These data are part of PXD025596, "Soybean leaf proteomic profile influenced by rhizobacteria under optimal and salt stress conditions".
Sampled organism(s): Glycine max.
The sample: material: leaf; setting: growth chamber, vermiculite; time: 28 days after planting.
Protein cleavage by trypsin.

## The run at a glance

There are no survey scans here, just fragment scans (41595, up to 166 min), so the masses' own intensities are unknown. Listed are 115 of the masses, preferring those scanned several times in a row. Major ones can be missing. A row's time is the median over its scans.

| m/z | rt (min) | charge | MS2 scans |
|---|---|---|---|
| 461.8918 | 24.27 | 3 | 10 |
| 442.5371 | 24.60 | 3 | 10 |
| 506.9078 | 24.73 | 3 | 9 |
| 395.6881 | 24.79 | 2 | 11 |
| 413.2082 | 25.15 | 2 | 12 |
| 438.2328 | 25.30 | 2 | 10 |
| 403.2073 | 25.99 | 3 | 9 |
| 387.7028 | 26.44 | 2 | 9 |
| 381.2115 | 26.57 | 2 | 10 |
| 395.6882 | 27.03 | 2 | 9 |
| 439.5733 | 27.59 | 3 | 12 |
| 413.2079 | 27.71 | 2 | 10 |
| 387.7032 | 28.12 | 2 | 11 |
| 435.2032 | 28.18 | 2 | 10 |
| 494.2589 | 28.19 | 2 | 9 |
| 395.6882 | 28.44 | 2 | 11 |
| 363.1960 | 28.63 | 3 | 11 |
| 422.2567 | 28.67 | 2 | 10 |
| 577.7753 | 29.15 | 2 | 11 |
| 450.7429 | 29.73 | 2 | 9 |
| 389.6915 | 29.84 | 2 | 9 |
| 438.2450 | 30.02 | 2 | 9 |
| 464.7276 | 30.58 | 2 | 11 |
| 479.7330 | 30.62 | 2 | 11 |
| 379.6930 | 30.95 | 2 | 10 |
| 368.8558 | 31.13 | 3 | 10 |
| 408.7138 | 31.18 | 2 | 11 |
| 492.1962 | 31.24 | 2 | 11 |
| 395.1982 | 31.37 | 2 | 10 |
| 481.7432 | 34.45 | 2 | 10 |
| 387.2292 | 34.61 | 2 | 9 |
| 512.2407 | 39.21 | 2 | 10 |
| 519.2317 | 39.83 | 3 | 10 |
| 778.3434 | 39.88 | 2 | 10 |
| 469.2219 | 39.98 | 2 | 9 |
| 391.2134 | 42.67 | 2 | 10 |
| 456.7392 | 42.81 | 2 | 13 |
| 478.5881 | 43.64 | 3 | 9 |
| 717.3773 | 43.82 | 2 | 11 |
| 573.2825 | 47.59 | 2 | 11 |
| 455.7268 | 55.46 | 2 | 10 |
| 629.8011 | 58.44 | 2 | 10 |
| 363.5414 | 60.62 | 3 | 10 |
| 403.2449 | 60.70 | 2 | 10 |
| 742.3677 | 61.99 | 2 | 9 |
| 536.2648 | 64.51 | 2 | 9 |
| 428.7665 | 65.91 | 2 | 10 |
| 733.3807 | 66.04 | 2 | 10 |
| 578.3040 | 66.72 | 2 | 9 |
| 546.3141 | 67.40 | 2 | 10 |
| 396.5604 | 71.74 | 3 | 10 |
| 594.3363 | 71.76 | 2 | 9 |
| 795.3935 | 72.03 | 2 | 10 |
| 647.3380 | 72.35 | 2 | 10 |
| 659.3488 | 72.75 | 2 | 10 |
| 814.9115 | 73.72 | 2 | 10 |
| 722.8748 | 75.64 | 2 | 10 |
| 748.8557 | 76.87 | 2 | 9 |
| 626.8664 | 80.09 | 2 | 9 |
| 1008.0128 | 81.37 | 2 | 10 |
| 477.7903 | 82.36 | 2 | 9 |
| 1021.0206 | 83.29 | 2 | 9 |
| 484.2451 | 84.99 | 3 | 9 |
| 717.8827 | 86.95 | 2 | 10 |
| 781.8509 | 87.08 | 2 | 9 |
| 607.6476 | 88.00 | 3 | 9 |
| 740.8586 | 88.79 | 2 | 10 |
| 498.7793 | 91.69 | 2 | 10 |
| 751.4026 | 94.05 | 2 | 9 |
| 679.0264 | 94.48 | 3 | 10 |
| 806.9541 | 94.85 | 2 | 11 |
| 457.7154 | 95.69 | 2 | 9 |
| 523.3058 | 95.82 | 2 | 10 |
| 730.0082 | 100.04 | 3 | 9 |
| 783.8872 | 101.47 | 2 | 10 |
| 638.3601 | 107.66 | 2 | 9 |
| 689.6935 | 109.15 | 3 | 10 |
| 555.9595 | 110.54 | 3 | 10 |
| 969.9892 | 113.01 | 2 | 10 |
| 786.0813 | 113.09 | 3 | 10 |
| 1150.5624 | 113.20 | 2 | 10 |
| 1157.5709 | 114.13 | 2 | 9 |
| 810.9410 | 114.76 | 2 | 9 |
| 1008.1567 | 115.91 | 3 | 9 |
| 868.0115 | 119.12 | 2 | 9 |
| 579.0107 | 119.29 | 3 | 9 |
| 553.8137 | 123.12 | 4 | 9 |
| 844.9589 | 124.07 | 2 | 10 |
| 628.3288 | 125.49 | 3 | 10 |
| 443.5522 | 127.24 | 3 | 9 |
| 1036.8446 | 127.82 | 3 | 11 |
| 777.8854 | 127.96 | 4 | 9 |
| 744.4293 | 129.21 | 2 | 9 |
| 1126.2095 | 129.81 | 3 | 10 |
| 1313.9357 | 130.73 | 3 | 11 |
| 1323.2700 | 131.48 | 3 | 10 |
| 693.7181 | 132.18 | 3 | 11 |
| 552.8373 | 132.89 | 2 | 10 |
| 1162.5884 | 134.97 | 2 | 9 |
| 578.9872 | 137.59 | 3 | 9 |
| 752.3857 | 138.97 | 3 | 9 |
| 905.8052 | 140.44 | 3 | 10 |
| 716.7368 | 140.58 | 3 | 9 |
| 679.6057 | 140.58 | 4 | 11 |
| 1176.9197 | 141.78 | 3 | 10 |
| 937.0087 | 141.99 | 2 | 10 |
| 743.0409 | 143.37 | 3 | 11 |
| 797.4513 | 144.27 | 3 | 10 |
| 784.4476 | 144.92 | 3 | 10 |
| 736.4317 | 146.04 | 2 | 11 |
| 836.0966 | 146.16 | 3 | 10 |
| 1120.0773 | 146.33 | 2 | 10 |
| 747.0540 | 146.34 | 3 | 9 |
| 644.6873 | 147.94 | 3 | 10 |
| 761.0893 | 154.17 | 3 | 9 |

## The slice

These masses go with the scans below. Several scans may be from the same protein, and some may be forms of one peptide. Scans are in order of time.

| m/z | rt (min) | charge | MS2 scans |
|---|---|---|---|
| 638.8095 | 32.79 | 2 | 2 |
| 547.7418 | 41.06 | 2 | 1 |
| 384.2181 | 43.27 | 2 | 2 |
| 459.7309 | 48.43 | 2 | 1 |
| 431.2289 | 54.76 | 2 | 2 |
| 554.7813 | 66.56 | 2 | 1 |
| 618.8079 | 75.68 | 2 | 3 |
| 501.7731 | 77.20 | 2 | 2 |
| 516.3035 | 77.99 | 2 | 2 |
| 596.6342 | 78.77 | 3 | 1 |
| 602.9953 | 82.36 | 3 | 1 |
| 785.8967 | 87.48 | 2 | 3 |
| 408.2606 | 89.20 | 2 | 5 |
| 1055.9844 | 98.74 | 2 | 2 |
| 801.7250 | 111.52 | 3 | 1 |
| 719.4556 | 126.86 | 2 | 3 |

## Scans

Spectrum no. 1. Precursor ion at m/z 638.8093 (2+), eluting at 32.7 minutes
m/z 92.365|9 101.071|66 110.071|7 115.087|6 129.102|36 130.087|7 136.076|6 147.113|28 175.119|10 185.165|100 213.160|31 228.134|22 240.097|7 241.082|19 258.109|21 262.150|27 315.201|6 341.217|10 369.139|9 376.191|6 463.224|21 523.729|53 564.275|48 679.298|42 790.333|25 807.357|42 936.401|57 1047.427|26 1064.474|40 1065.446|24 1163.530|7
Candidates, best first:
1) IVQEQDTSNSR (prob. 99%)
Source protein: SET domain-containing protein (LOC100778387, I1KQB1)
Ion assignments: 175.119 is y1; 262.150 is y2; 376.191 is y3; 463.224 is y4; 564.275 is y5; 679.298 is y6; 807.357 is y7; 936.401 is y8; 1064.474 is y9; 1163.530 is y10; 213.160 is b2; 341.217 is b3; 790.333 is y7-NH3; 1047.427 is y9-NH3; 523.729 is y9-H2O++; 185.165 is a2; 228.134 is int. VQ; 240.097 is int. QE-H2O; 258.109 is int. QE; 101.071 is imm(Q)

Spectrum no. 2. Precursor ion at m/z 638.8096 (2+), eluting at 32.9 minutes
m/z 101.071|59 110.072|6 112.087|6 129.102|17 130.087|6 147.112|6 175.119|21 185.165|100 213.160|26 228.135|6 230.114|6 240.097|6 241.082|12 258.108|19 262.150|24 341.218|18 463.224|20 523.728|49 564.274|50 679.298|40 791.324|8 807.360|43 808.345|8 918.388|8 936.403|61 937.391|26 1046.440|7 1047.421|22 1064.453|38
The same precursor as scan 1 and at about the same time. Shared peaks include that scan's y1, y2, y4, y5, y6, y7, y8 and y9.
Candidates, best first:
1) IVQEQDTSNSR (prob. 99%)
Source protein: SET domain-containing protein (LOC100778387, I1KQB1)
Ion assignments: 175.119 is y1; 262.150 is y2; 463.224 is y4; 564.274 is y5; 679.298 is y6; 807.360 is y7; 936.403 is y8; 1064.453 is y9; 213.160 is b2; 341.218 is b3; 918.388 is y8-H2O; 1046.440 is y9-H2O; 1047.421 is y9-NH3; 523.728 is y9-H2O++; 185.165 is a2; 228.135 is int. VQ; 230.114 is int. QE-CO; 240.097 is int. QE-H2O; 258.108 is int. QE; 101.071 is imm(Q); 112.087 is imm(R-NH3)

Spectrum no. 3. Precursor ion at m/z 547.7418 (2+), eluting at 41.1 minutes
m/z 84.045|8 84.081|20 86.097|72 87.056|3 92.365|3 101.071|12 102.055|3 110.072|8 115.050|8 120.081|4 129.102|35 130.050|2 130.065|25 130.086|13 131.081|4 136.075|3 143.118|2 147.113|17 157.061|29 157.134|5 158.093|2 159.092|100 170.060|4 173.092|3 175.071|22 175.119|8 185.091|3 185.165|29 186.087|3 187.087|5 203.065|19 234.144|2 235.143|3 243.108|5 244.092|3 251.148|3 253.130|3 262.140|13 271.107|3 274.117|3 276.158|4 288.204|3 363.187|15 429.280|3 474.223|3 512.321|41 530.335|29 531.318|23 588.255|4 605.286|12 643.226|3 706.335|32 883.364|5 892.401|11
Candidates, best first:
1) SDWTNQTDK (prob. 99%)
Source protein: Inosine-5'-monophosphate dehydrogenase (IMPDH1, I1MJD7)
Ion assignments: 147.113 is y1; 262.140 is y2; 363.187 is y3; 605.286 is y5; 706.335 is y6; 203.065 is b2; 129.102 is y1-H2O; 130.086 is y1-NH3; 474.223 is y4-NH3; 588.255 is y5-NH3; 175.071 is a2; 84.045 is imm(Q-NH3); 84.081 is imm(K-NH3); 87.056 is imm(N); 101.071 is imm(Q); 159.092 is imm(W)

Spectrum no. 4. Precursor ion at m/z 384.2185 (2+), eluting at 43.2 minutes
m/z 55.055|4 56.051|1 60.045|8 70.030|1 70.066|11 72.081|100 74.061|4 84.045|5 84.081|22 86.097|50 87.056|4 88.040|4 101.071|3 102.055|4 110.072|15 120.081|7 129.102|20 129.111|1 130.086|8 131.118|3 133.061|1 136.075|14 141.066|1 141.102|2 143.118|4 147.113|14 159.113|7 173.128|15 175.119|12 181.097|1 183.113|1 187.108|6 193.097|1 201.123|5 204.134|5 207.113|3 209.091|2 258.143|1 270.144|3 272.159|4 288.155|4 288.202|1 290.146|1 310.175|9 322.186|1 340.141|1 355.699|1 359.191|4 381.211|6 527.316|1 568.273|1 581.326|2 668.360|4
Candidates, best first:
1) VSSIAYK (prob. 95%)
Source protein: Inosine-5'-monophosphate dehydrogenase (IMPDH1, I1MJD7)
Ion assignments: 147.113 is y1; 310.175 is y2; 381.211 is y3; 581.326 is y5; 668.360 is y6; 187.108 is b2; 129.102 is y1-H2O; 130.086 is y1-NH3; 159.113 is a2; 173.128 is int. SI-CO; 183.113 is int. SI-H2O; 201.123 is int. SI; 270.144 is int. SSI-H2O; 272.159 is int. SIA; 288.155 is int. SSI; 359.191 is int. SSIA; 60.045 is imm(S); 72.081 is imm(V); 84.081 is imm(K-NH3); 86.097 is imm(L/I); 136.075 is imm(Y)

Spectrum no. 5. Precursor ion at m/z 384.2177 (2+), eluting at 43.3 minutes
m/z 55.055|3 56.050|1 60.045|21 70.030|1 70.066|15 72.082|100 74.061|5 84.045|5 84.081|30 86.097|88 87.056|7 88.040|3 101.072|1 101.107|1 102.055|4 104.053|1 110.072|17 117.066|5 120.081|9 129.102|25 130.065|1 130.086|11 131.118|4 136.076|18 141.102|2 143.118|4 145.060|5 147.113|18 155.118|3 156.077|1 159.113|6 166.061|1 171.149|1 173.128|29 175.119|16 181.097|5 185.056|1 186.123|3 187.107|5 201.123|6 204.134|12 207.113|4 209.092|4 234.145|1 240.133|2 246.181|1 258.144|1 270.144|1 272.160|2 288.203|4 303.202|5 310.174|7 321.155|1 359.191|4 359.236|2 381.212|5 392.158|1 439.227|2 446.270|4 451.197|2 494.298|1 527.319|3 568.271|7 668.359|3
The same precursor as scan 4 and at about the same time. Shared peaks include scan 4's b2, y1, y2, y3 and y6.
Candidates, best first:
1) VSSIAYK (prob. 99%)
Source protein: Inosine-5'-monophosphate dehydrogenase (IMPDH1, I1MJD7)
Ion assignments: 147.113 is y1; 310.174 is y2; 381.212 is y3; 494.298 is y4; 668.359 is y6; 187.107 is b2; 129.102 is y1-H2O; 130.086 is y1-NH3; 159.113 is a2; 173.128 is int. SI-CO; 201.123 is int. SI; 272.160 is int. SIA; 359.191 is int. SSIA; 60.045 is imm(S); 72.082 is imm(V); 84.081 is imm(K-NH3); 86.097 is imm(L/I); 101.107 is imm(K); 136.076 is imm(Y)

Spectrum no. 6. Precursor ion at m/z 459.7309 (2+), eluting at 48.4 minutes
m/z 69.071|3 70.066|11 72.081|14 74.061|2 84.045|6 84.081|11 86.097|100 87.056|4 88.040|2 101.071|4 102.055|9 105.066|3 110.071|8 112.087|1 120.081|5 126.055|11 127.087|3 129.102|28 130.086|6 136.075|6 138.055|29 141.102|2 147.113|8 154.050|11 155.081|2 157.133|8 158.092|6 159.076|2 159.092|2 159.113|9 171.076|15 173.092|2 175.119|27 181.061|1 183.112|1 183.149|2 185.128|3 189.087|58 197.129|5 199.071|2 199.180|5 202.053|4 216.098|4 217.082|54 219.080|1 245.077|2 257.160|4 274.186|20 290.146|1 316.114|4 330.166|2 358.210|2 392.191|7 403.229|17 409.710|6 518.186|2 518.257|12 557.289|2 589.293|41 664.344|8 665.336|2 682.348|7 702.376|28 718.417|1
Candidates, best first:
1) SEIADEVR (prob. 99%)
Source protein: Uncharacterized protein (LOC100783652, C6TMV9)
Ion assignments: 175.119 is y1; 274.186 is y2; 403.229 is y3; 518.257 is y4; 589.293 is y5; 702.376 is y6; 217.082 is b2; 330.166 is b3; 158.092 is y1-NH3; 257.160 is y2-NH3; 199.071 is b2-H2O; 189.087 is a2; 157.133 is int. IA-CO; 185.128 is int. IA; 245.077 is int. DE; 316.114 is int. ADE; 72.081 is imm(V); 84.045 is imm(E-H2O); 86.097 is imm(L/I); 88.040 is imm(D); 102.055 is imm(E); 112.087 is imm(R-NH3)

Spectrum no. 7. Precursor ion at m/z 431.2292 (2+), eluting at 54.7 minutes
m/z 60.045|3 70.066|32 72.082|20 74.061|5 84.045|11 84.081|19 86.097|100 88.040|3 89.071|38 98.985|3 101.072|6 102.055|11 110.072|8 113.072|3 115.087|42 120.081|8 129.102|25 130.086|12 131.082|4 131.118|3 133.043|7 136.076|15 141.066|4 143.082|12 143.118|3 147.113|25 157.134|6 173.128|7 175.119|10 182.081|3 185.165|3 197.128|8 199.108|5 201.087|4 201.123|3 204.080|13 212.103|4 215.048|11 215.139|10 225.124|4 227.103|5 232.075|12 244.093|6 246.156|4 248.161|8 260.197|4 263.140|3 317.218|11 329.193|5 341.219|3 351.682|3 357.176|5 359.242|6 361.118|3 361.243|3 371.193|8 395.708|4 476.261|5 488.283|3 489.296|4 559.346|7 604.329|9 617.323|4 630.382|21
Candidates, best first:
1) AC[Carbamidomethyl]AELGIK (prob. 99%)
Source protein: Uncharacterized protein (LOC100783652, C6TMV9)
Ion assignments: 147.113 is y1; 260.197 is y2; 317.218 is y3; 559.346 is y5; 630.382 is y6; 395.708 is y7++; 232.075 is b2; 129.102 is y1-H2O; 130.086 is y1-NH3; 204.080 is a2; 361.118 is int. C[Carbamidomethyl]AE; 371.193 is int. AELG; 84.045 is imm(E-H2O); 84.081 is imm(K-NH3); 86.097 is imm(L/I); 102.055 is imm(E); 133.043 is imm(C(cam))

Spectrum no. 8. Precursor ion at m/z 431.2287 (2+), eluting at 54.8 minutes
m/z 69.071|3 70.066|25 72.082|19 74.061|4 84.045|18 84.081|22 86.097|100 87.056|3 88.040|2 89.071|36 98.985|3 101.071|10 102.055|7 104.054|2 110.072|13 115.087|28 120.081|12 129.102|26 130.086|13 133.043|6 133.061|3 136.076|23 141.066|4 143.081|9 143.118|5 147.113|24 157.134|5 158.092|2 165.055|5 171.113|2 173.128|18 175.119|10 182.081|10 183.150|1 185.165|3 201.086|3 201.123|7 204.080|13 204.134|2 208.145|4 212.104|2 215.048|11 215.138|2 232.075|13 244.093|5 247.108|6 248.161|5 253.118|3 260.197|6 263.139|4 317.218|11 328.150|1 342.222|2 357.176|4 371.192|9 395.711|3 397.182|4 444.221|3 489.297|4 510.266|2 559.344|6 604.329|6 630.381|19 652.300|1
The same precursor as scan 7 and at about the same time. The peaks in common include scan 7's b2, y1, y2, y3, y5, y6 and y7++.
Candidates, best first:
1) AC[Carbamidomethyl]AELGIK (prob. 99%)
Source protein: Uncharacterized protein (LOC100783652, C6TMV9)
Ion assignments: 147.113 is y1; 260.197 is y2; 317.218 is y3; 559.344 is y5; 630.381 is y6; 395.711 is y7++; 232.075 is b2; 129.102 is y1-H2O; 130.086 is y1-NH3; 204.080 is a2; 371.192 is int. AELG; 84.045 is imm(E-H2O); 84.081 is imm(K-NH3); 86.097 is imm(L/I); 102.055 is imm(E); 133.043 is imm(C(cam))

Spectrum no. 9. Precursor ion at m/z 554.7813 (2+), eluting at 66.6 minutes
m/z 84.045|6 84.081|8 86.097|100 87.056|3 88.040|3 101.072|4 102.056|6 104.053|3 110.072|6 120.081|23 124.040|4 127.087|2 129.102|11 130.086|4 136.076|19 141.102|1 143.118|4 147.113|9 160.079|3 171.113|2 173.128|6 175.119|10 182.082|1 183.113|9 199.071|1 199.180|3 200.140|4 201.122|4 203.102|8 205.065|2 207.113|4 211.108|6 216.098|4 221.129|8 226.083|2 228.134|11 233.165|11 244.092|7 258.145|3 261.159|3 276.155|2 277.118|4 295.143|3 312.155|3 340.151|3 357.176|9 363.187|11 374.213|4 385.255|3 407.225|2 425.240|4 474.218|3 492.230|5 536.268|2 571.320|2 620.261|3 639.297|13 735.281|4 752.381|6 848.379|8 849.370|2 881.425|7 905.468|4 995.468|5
Candidates, best first:
1) INEIFESEK (prob. 99%)
Source protein: a variant or close relative of Inosine-5'-monophosphate dehydrogenase (IMPDH1, I1MJD7)
Ion assignments: 147.113 is y1; 276.155 is y2; 363.187 is y3; 492.230 is y4; 639.297 is y5; 752.381 is y6; 881.425 is y7; 995.468 is y8; 228.134 is b2; 357.176 is b3; 129.102 is y1-H2O; 130.086 is y1-NH3; 258.145 is y2-H2O; 474.218 is y4-H2O; 211.108 is b2-NH3; 340.151 is b3-NH3; 200.140 is a2; 216.098 is int. NE-CO; 226.083 is int. NE-H2O; 233.165 is int. IF-CO; 244.092 is int. NE; 261.159 is int. IF; 277.118 is int. FE; 84.045 is imm(E-H2O); 84.081 is imm(K-NH3); 86.097 is imm(L/I); 87.056 is imm(N); 102.056 is imm(E); 120.081 is imm(F)

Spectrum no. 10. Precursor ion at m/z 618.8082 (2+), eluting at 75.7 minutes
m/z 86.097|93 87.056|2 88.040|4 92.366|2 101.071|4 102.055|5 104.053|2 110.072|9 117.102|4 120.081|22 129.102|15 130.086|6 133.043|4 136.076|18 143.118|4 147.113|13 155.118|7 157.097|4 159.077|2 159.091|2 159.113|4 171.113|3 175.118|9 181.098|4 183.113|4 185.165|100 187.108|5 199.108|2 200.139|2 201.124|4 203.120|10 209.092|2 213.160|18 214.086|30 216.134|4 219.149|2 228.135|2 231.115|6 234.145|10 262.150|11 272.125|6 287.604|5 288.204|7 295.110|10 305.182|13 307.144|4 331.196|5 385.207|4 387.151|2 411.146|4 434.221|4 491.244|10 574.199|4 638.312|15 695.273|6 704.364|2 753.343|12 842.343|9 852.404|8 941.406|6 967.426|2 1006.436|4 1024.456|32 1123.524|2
Candidates, best first:
1) LVGDVDFGEASK (prob. 99%)
Source protein: Uncharacterized protein (LOC100783652, C6TMV9)
Ion assignments: 147.113 is y1; 234.145 is y2; 305.182 is y3; 434.221 is y4; 491.244 is y5; 638.312 is y6; 753.343 is y7; 852.404 is y8; 967.426 is y9; 1024.456 is y10; 1123.524 is y11; 213.160 is b2; 385.207 is b4; 129.102 is y1-H2O; 130.086 is y1-NH3; 216.134 is y2-H2O; 1006.436 is y10-H2O; 185.165 is a2; 157.097 is int. VG; 159.077 is int. AS; 272.125 is int. VGD; 387.151 is int. GDVD; 86.097 is imm(L/I); 88.040 is imm(D); 102.055 is imm(E); 120.081 is imm(F)

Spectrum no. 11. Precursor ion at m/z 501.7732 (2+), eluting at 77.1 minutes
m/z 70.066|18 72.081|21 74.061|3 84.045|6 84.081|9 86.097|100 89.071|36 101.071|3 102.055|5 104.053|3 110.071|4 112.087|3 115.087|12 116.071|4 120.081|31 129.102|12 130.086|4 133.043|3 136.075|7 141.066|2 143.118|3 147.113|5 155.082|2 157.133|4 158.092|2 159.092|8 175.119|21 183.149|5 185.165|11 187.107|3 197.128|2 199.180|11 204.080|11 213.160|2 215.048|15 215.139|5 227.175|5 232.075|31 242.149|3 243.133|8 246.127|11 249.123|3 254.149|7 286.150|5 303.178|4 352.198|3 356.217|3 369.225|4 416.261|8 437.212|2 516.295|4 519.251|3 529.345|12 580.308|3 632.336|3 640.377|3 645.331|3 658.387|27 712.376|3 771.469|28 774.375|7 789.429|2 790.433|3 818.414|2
Candidates, best first:
1) AC[Carbamidomethyl]IELLQR (prob. 99%)
Source protein: Uncharacterized protein (LOC100783652, C6TMV9)
Ion assignments: 175.119 is y1; 303.178 is y2; 416.261 is y3; 529.345 is y4; 658.387 is y5; 771.469 is y6; 232.075 is b2; 158.092 is y1-NH3; 286.150 is y2-NH3; 640.377 is y5-H2O; 204.080 is a2; 215.139 is int. IE-CO; 242.149 is int. LQ; 243.133 is int. IE; 84.045 is imm(E-H2O); 86.097 is imm(L/I); 101.071 is imm(Q); 102.055 is imm(E); 112.087 is imm(R-NH3); 133.043 is imm(C(cam))
Probable co-eluting peptide: ILEEFPPR (2+), giving 227.175 is b2; 356.217 is b3; 369.225 is y3; 516.295 is y4; 645.331 is y5; 774.375 is y6

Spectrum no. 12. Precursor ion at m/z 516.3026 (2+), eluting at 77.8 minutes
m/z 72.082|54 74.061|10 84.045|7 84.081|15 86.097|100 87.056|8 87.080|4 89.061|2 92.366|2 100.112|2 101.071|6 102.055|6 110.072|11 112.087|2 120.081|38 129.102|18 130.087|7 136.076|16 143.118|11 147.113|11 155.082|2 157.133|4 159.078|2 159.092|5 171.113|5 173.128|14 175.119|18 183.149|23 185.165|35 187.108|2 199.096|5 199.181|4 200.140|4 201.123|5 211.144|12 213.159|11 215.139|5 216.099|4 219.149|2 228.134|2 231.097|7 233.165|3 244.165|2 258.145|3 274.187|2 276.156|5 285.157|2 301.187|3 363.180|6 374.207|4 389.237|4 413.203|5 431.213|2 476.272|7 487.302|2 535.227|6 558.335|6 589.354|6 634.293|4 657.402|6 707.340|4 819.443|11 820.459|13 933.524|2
Candidates, best first:
1) VLTEISLEK (prob. 99%)
Source protein: Uncharacterized protein (LOC100783652, C6TMV9)
Ion assignments: 147.113 is y1; 276.156 is y2; 389.237 is y3; 476.272 is y4; 589.354 is y5; 819.443 is y7; 213.159 is b2; 129.102 is y1-H2O; 130.087 is y1-NH3; 258.145 is y2-H2O; 185.165 is a2; 173.128 is int. IS-CO; 201.123 is int. IS; 215.139 is int. LT; 231.097 is int. TE; 431.213 is int. TEIS; 72.082 is imm(V); 74.061 is imm(T); 84.045 is imm(E-H2O); 84.081 is imm(K-NH3); 86.097 is imm(L/I); 102.055 is imm(E)

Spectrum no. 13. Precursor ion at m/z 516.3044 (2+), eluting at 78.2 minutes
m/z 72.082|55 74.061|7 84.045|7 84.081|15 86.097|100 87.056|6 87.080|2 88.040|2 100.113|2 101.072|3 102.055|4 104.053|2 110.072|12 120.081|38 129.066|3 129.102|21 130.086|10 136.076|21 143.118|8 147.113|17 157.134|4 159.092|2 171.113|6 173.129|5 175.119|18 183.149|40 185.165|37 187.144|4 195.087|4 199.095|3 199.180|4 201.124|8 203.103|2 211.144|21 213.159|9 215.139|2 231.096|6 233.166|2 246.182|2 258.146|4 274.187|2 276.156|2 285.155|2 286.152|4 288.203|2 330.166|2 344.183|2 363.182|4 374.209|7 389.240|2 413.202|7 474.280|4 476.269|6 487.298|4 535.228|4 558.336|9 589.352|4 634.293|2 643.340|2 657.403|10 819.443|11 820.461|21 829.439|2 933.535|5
The same precursor as scan 12 and at about the same time. The peaks in common include that scan's b2, y1, y2, y3, y4, y5 and y7.
Candidates, best first:
1) VLTEISLEK (prob. 99%)
Source protein: Uncharacterized protein (LOC100783652, C6TMV9)
Ion assignments: 147.113 is y1; 276.156 is y2; 389.240 is y3; 476.269 is y4; 589.352 is y5; 819.443 is y7; 213.159 is b2; 129.102 is y1-H2O; 130.086 is y1-NH3; 258.146 is y2-H2O; 185.165 is a2; 173.129 is int. IS-CO; 187.144 is int. LT-CO; 201.124 is int. IS; 203.103 is int. TE-CO; 215.139 is int. LT; 231.096 is int. TE; 330.166 is int. EIS; 344.183 is int. LTE; 72.082 is imm(V); 74.061 is imm(T); 84.045 is imm(E-H2O); 84.081 is imm(K-NH3); 86.097 is imm(L/I); 102.055 is imm(E)

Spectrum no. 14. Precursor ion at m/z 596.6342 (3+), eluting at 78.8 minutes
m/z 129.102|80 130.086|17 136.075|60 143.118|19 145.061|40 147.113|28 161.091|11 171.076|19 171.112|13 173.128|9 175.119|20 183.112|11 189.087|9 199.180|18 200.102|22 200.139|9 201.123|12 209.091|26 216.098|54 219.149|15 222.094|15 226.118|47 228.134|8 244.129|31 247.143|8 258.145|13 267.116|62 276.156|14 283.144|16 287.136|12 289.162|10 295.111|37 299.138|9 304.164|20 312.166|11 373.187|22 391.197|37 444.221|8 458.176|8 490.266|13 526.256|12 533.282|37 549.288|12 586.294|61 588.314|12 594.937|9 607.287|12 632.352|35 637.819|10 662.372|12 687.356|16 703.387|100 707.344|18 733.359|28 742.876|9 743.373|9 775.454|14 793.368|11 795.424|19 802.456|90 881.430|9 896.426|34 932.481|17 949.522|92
Candidates, best first:
1) SGAAQVEGGVHGLVSYEK (prob. 99%)
Source protein: Inosine-5'-monophosphate dehydrogenase (IMPDH1, I1MJD7)
Ion assignments: 147.113 is y1; 276.156 is y2; 795.424 is y7; 932.481 is y8; 637.819 is y12++; 687.356 is y13++; 145.061 is b2; 216.098 is b3; 287.136 is b4; 129.102 is y1-H2O; 130.086 is y1-NH3; 258.145 is y2-H2O; 742.876 is y14-NH3++; 200.102 is int. GAA; 136.075 is imm(Y); 743.373 is y14-NH3++ isotope
Probable co-eluting peptide: DKFVAVGFGPR (2+), giving 175.119 is y1; 244.129 is b2; 391.197 is b3; 490.266 is b4; 533.282 is y5; 632.352 is y6; 703.387 is y7; 802.456 is y8; 949.522 is y9

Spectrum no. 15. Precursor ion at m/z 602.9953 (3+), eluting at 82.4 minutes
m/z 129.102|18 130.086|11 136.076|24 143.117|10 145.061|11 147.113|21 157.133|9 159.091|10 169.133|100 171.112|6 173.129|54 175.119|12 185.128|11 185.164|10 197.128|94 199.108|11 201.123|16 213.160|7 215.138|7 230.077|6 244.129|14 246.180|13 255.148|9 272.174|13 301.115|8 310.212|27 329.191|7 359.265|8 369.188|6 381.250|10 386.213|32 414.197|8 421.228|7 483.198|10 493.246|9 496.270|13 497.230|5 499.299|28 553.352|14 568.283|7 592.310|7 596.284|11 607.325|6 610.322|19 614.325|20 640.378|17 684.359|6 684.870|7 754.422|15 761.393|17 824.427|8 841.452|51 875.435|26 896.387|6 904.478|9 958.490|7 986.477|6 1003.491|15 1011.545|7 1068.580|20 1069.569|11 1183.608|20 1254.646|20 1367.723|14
Candidates, best first:
1) SGVPVIADGGISNSGHIVK (prob. 99%)
Source protein: Inosine-5'-monophosphate dehydrogenase (IMPDH1, I1MJD7)
Ion assignments: 147.113 is y1; 246.180 is y2; 359.265 is y3; 553.352 is y5; 640.378 is y6; 754.422 is y7; 841.452 is y8; 421.228 is y8++; 1011.545 is y10; 1068.580 is y11; 1183.608 is y12; 592.310 is y12++; 1367.723 is y14; 684.359 is y14++; 145.061 is b2; 244.129 is b3; 1254.646 is b14; 129.102 is y1-H2O; 130.086 is y1-NH3; 824.427 is y8-NH3; 230.077 is int. DGG; 301.115 is int. ADGG; 310.212 is int. PVI; 381.250 is int. PVIA
Probable co-eluting peptide: SLQNFDIGGPR (2+), giving 175.119 is y1; 201.123 is b2; 329.191 is y3; 386.213 is y4; 499.299 is y5; 614.325 is y6; 761.393 is y7; 875.435 is y8; 1003.491 is y9

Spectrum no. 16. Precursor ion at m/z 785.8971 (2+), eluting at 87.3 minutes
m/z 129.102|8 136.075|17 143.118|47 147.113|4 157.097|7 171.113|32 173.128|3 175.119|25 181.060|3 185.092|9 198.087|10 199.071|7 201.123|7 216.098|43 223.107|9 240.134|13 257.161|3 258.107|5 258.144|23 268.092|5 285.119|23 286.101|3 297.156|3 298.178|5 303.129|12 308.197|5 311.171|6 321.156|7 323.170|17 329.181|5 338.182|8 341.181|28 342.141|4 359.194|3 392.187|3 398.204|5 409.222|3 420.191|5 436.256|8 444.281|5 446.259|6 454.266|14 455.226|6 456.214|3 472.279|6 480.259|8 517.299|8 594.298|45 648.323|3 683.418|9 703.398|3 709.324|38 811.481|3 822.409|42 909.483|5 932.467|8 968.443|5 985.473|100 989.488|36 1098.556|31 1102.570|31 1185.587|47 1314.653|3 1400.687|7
Candidates, best first:
1) GISQSIYLDNAAYR (prob. 99%)
Source protein: Nucleoside phosphorylase domain-containing protein (LOC100792205, I1K9C4)
Ion assignments: 175.119 is y1; 338.182 is y2; 409.222 is y3; 480.259 is y4; 594.298 is y5; 709.324 is y6; 822.409 is y7; 985.473 is y8; 1098.556 is y9; 1185.587 is y10; 1400.687 is y12; 171.113 is b2; 258.144 is b3; 321.156 is y2-NH3; 968.443 is y8-NH3; 648.323 is y11-H2O++; 240.134 is b3-H2O; 455.226 is b5-H2O; 143.118 is a2; 173.128 is int. IS-CO; 198.087 is int. SQ-H2O; 201.123 is int. IS; 216.098 is int. SQ; 285.119 is int. SQS-H2O; 303.129 is int. SQS; 311.171 is int. ISQ-H2O; 329.181 is int. ISQ; 420.191 is int. NAAY; 136.075 is imm(Y)

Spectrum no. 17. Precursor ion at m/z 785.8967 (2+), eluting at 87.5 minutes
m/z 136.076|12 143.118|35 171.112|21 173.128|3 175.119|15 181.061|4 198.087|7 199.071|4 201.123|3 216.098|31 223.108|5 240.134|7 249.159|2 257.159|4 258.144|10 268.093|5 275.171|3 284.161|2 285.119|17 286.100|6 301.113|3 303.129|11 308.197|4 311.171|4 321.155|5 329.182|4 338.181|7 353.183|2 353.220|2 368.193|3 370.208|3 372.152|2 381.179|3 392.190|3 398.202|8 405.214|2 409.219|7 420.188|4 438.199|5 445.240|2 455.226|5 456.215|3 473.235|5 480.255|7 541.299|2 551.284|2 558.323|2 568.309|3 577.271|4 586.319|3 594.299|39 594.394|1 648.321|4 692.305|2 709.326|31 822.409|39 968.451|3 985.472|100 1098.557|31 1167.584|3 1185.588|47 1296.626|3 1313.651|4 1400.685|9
The same precursor as scan 16 and at about the same time. Shared peaks include that scan's y4, y5, y6, y7, y8, y9, y10 and y12.
Candidates, best first:
1) GISQSIYLDNAAYR (prob. 99%)
Source protein: Nucleoside phosphorylase domain-containing protein (LOC100792205, I1K9C4)
Ion assignments: 175.119 is y1; 338.181 is y2; 409.219 is y3; 480.255 is y4; 594.299 is y5; 709.326 is y6; 822.409 is y7; 985.472 is y8; 1098.557 is y9; 1185.588 is y10; 1313.651 is y11; 1400.685 is y12; 171.112 is b2; 258.144 is b3; 473.235 is b5; 586.319 is b6; 321.155 is y2-NH3; 392.190 is y3-NH3; 577.271 is y5-NH3; 692.305 is y6-NH3; 968.451 is y8-NH3; 1167.584 is y10-H2O; 1296.626 is y11-NH3; 648.321 is y11-H2O++; 240.134 is b3-H2O; 368.193 is b4-H2O; 455.226 is b5-H2O; 568.309 is b6-H2O; 143.118 is a2; 445.240 is a5; 558.323 is a6; 173.128 is int. IS-CO; 198.087 is int. SQ-H2O; 201.123 is int. IS; 216.098 is int. SQ; 285.119 is int. SQS-H2O; 301.113 is int. DNA; 303.129 is int. SQS; 311.171 is int. ISQ-H2O; 329.182 is int. ISQ; 372.152 is int. DNAA; 420.188 is int. NAAY; 136.076 is imm(Y)

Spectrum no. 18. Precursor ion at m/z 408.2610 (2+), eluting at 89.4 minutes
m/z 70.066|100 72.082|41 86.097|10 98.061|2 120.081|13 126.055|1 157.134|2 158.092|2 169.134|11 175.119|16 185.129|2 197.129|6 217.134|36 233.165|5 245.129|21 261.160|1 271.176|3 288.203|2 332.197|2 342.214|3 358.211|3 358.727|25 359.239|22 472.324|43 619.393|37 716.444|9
Candidates, best first:
1) VPFIAIR (prob. 98%)
Source protein: Nucleoside phosphorylase domain-containing protein (LOC100792205, I1K9C4)
Ion assignments: 175.119 is y1; 288.203 is y2; 359.239 is y3; 472.324 is y4; 619.393 is y5; 716.444 is y6; 358.727 is y6++; 197.129 is b2; 158.092 is y1-NH3; 271.176 is y2-NH3; 342.214 is y3-NH3; 169.134 is a2; 157.134 is int. IA-CO; 185.129 is int. IA; 217.134 is int. PF-CO; 233.165 is int. FI-CO; 245.129 is int. PF; 261.160 is int. FI; 332.197 is int. FIA; 358.211 is int. PFI; 70.066 is imm(P); 72.082 is imm(V); 86.097 is imm(L/I); 120.081 is imm(F)

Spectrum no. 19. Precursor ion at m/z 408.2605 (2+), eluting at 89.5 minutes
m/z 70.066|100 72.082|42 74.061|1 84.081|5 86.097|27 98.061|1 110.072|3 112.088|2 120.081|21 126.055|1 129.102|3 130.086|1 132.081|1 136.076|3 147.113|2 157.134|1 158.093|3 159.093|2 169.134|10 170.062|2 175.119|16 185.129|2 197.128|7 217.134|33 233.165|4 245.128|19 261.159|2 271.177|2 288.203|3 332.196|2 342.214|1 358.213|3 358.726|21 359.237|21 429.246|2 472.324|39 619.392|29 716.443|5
Same precursor as scan 18 and at about the same time. Shared peaks include that scan's b2, y1, y2, y3, y4, y5, y6 and y6++.
Candidates, best first:
1) VPFIAIR (prob. 98%)
Source protein: Nucleoside phosphorylase domain-containing protein (LOC100792205, I1K9C4)
Ion assignments: 175.119 is y1; 288.203 is y2; 359.237 is y3; 472.324 is y4; 619.392 is y5; 716.443 is y6; 358.726 is y6++; 197.128 is b2; 158.093 is y1-NH3; 271.177 is y2-NH3; 342.214 is y3-NH3; 169.134 is a2; 157.134 is int. IA-CO; 185.129 is int. IA; 217.134 is int. PF-CO; 233.165 is int. FI-CO; 245.128 is int. PF; 261.159 is int. FI; 332.196 is int. FIA; 358.213 is int. PFI; 429.246 is int. PFIA; 70.066 is imm(P); 72.082 is imm(V); 86.097 is imm(L/I); 112.088 is imm(R-NH3); 120.081 is imm(F)

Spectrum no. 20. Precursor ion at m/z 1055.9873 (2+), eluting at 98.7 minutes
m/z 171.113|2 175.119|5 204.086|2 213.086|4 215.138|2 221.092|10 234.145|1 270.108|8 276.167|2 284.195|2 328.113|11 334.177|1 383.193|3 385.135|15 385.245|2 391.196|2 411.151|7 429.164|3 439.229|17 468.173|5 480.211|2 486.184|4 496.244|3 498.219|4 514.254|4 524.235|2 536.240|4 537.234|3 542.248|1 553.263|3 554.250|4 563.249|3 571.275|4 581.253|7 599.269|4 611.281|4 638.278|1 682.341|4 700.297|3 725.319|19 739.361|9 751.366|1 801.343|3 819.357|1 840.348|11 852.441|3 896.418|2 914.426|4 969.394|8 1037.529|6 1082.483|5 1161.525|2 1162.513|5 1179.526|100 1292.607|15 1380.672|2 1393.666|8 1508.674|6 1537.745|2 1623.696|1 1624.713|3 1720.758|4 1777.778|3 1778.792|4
Candidates, best first:
1) YGLGPDDTLPLEDNGDYTR (prob. 90%)
Source protein: Nucleoside phosphorylase domain-containing protein (LOC100792205, I1K9C4)
Ion assignments: 175.119 is y1; 276.167 is y2; 439.229 is y3; 554.250 is y4; 611.281 is y5; 725.319 is y6; 840.348 is y7; 969.394 is y8; 1082.483 is y9; 1179.526 is y10; 1292.607 is y11; 1393.666 is y12; 1508.674 is y13; 1623.696 is y14; 1720.758 is y15; 1777.778 is y16; 221.092 is b2; 334.177 is b3; 391.196 is b4; 819.357 is b8; 536.240 is y4-H2O; 537.234 is y4-NH3; 1161.525 is y10-H2O; 1162.513 is y10-NH3; 581.253 is y10-H2O++; 700.297 is b7-H2O; 801.343 is b8-H2O; 914.426 is b9-H2O; 213.086 is int. PD; 215.138 is int. TL; 270.108 is int. GPD; 328.113 is int. PDD; 383.193 is int. LGPD; 385.135 is int. GPDD; 429.164 is int. PDDT; 542.248 is int. PDDTL; 1778.792 is y16 isotope
Probable co-eluting peptide: GILTSTSADNLGQLGPYSTSK (2+), giving 171.113 is b2; 234.145 is y2; 284.195 is b3; 385.245 is b4; 682.341 is y6; 739.361 is y7; 852.441 is y8; 1037.529 is y10; 1537.745 is y15

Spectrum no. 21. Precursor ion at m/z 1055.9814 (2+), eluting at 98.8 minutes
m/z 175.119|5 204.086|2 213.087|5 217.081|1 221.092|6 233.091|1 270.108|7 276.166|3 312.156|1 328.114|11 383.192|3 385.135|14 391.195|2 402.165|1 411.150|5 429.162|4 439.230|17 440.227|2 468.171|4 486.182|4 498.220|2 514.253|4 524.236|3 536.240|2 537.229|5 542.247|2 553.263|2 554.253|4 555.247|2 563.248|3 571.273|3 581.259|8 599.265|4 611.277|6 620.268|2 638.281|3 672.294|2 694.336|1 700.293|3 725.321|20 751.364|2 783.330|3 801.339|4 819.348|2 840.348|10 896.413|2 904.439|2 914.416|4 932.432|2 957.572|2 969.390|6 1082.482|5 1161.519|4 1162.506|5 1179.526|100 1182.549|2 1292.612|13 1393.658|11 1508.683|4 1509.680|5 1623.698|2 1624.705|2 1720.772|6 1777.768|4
Same precursor as scan 20 and at about the same time. Shared peaks include scan 20's y8, y9, y10, y11, y12, y13, y14 and y15.
Candidates, best first:
1) YGLGPDDTLPLEDNGDYTR (prob. 99%)
Source protein: Nucleoside phosphorylase domain-containing protein (LOC100792205, I1K9C4)
Ion assignments: 175.119 is y1; 276.166 is y2; 439.230 is y3; 554.253 is y4; 611.277 is y5; 725.321 is y6; 840.348 is y7; 969.390 is y8; 1082.482 is y9; 1179.526 is y10; 1292.612 is y11; 1393.658 is y12; 1508.683 is y13; 1623.698 is y14; 1720.772 is y15; 221.092 is b2; 391.195 is b4; 819.348 is b8; 932.432 is b9; 537.229 is y4-NH3; 1161.519 is y10-H2O; 1162.506 is y10-NH3; 581.259 is y10-H2O++; 700.293 is b7-H2O; 801.339 is b8-H2O; 914.416 is b9-H2O; 904.439 is a9; 213.087 is int. PD; 217.081 is int. DT; 270.108 is int. GPD; 328.114 is int. PDD; 383.192 is int. LGPD; 385.135 is int. GPDD; 429.162 is int. PDDT; 542.247 is int. PDDTL; 1509.680 is y13 isotope; 1624.705 is y14 isotope

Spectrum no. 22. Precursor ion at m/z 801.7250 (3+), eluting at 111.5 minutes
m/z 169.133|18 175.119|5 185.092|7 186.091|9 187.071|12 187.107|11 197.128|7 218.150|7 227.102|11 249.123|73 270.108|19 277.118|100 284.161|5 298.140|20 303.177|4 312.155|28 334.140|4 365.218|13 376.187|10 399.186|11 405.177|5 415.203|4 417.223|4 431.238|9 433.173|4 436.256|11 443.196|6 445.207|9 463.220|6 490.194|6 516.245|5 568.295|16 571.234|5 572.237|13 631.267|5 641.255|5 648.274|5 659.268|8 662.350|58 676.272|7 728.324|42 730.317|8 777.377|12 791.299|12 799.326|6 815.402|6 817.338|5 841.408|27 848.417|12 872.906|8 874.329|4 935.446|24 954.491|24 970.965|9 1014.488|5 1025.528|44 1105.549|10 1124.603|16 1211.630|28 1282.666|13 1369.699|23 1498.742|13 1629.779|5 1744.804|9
Candidates, best first:
1) FEVSPVDMESASVALIC[Carbamidomethyl]HQQR (prob. 90%)
Source protein: Nucleoside phosphorylase domain-containing protein (LOC100792205, I1K9C4)
Ion assignments: 175.119 is y1; 303.177 is y2; 431.238 is y3; 568.295 is y4; 728.324 is y5; 841.408 is y6; 954.491 is y7; 1025.528 is y8; 1124.603 is y9; 1211.630 is y10; 1282.666 is y11; 1369.699 is y12; 1498.742 is y13; 1629.779 is y14; 815.402 is y14++; 1744.804 is y15; 872.906 is y15++; 970.965 is y17++; 1014.488 is y18++; 277.118 is b2; 376.187 is b3; 463.220 is b4; 445.207 is b4-H2O; 249.123 is a2; 169.133 is int. PV-CO; 185.092 is int. SP; 187.107 is int. VS; 197.128 is int. PV; 284.161 is int. VSP; 312.155 is int. PVD; 399.186 is int. SPVD; 443.196 is int. PVDM; 572.237 is int. PVDME; 659.268 is int. PVDMES
Probable co-eluting peptide: GEFPGDYGWDTAGLSADPEAFAK (3+), giving 187.071 is b2; 218.150 is y2; 334.140 is b3; 365.218 is y3; 436.256 is y4; 662.350 is y6; 777.377 is y7; 848.417 is y8; 935.446 is y9; 1105.549 is y11

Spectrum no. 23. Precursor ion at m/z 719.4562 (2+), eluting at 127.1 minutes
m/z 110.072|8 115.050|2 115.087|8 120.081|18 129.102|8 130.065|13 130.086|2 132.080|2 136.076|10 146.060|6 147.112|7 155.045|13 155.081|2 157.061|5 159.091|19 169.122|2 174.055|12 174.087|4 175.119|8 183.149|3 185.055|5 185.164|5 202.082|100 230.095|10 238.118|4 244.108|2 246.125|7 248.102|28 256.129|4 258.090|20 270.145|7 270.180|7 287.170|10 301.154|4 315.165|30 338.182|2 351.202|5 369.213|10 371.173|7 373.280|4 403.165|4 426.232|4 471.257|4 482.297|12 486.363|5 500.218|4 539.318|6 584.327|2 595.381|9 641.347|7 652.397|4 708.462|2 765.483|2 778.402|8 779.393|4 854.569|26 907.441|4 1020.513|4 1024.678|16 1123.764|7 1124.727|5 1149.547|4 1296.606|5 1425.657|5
Candidates, best first:
1) SNIVGLPASLLLLK (prob. 99%)
Source protein: Uncharacterized protein (LOC100783652, C6TMV9)
Ion assignments: 147.112 is y1; 373.280 is y3; 486.363 is y4; 854.569 is y8; 1024.678 is y10; 202.082 is b2; 315.165 is b3; 471.257 is b5; 129.102 is y1-H2O; 130.086 is y1-NH3; 185.055 is b2-NH3; 174.087 is a2; 287.170 is a3; 238.118 is int. PAS-H2O; 256.129 is int. PAS; 270.180 is int. IVG; 369.213 is int. LPAS; 482.297 is int. PASLL; 595.381 is int. PASLLL

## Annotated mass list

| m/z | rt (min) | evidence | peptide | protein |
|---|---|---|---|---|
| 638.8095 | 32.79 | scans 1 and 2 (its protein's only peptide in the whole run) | IVQEQDTSNSR | SET domain-containing protein (I1KQB1) (rests on one peptide) |
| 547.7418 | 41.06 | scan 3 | SDWTNQTDK | IMPDH1 |
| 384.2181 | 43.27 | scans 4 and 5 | VSSIAYK | IMPDH1 |
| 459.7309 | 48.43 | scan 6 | SEIADEVR | Uncharacterized protein (C6TMV9) |
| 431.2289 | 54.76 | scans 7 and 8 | AC[Carbamidomethyl]AELGIK | Uncharacterized protein (C6TMV9) |
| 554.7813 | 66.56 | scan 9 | INEIFESEK | a variant or close relative of IMPDH1 |
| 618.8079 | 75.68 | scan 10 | LVGDVDFGEASK | Uncharacterized protein (C6TMV9) |
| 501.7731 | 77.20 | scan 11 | AC[Carbamidomethyl]IELLQR | Uncharacterized protein (C6TMV9) |
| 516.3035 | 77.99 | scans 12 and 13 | VLTEISLEK | Uncharacterized protein (C6TMV9) |
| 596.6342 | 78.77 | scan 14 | SGAAQVEGGVHGLVSYEK | IMPDH1 |
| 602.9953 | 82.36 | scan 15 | SGVPVIADGGISNSGHIVK | IMPDH1 |
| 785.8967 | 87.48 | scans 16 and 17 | GISQSIYLDNAAYR | Nucleoside phosphorylase domain-containing protein (I1K9C4) |
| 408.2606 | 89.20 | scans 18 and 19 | VPFIAIR | Nucleoside phosphorylase domain-containing protein (I1K9C4) |
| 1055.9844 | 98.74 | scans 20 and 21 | YGLGPDDTLPLEDNGDYTR | Nucleoside phosphorylase domain-containing protein (I1K9C4) |
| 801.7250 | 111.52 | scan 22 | FEVSPVDMESASVALIC[Carbamidomethyl]HQQR | Nucleoside phosphorylase domain-containing protein (I1K9C4) |
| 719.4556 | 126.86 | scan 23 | SNIVGLPASLLLLK | Uncharacterized protein (C6TMV9) |

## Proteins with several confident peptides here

- Scans 3, 4, 5, 9, 14 and 15: 5 peptides of Inosine-5'-monophosphate dehydrogenase (IMPDH1, I1MJD7) or of its close relatives.
- Scans 6, 7, 8, 10, 11, 12, 13 and 23: 6 peptides of Uncharacterized protein (LOC100783652, C6TMV9). These scans cover residues 16-23, 56-63, 109-117, 146-153, 169-182 and 247-258 of its 294 residues.
- Scans 16, 17, 18, 19, 20, 21 and 22: 4 peptides of Nucleoside phosphorylase domain-containing protein (LOC100792205, I1K9C4). These scans cover residues 185-203, 293-306 and 313-340 of its 387 residues.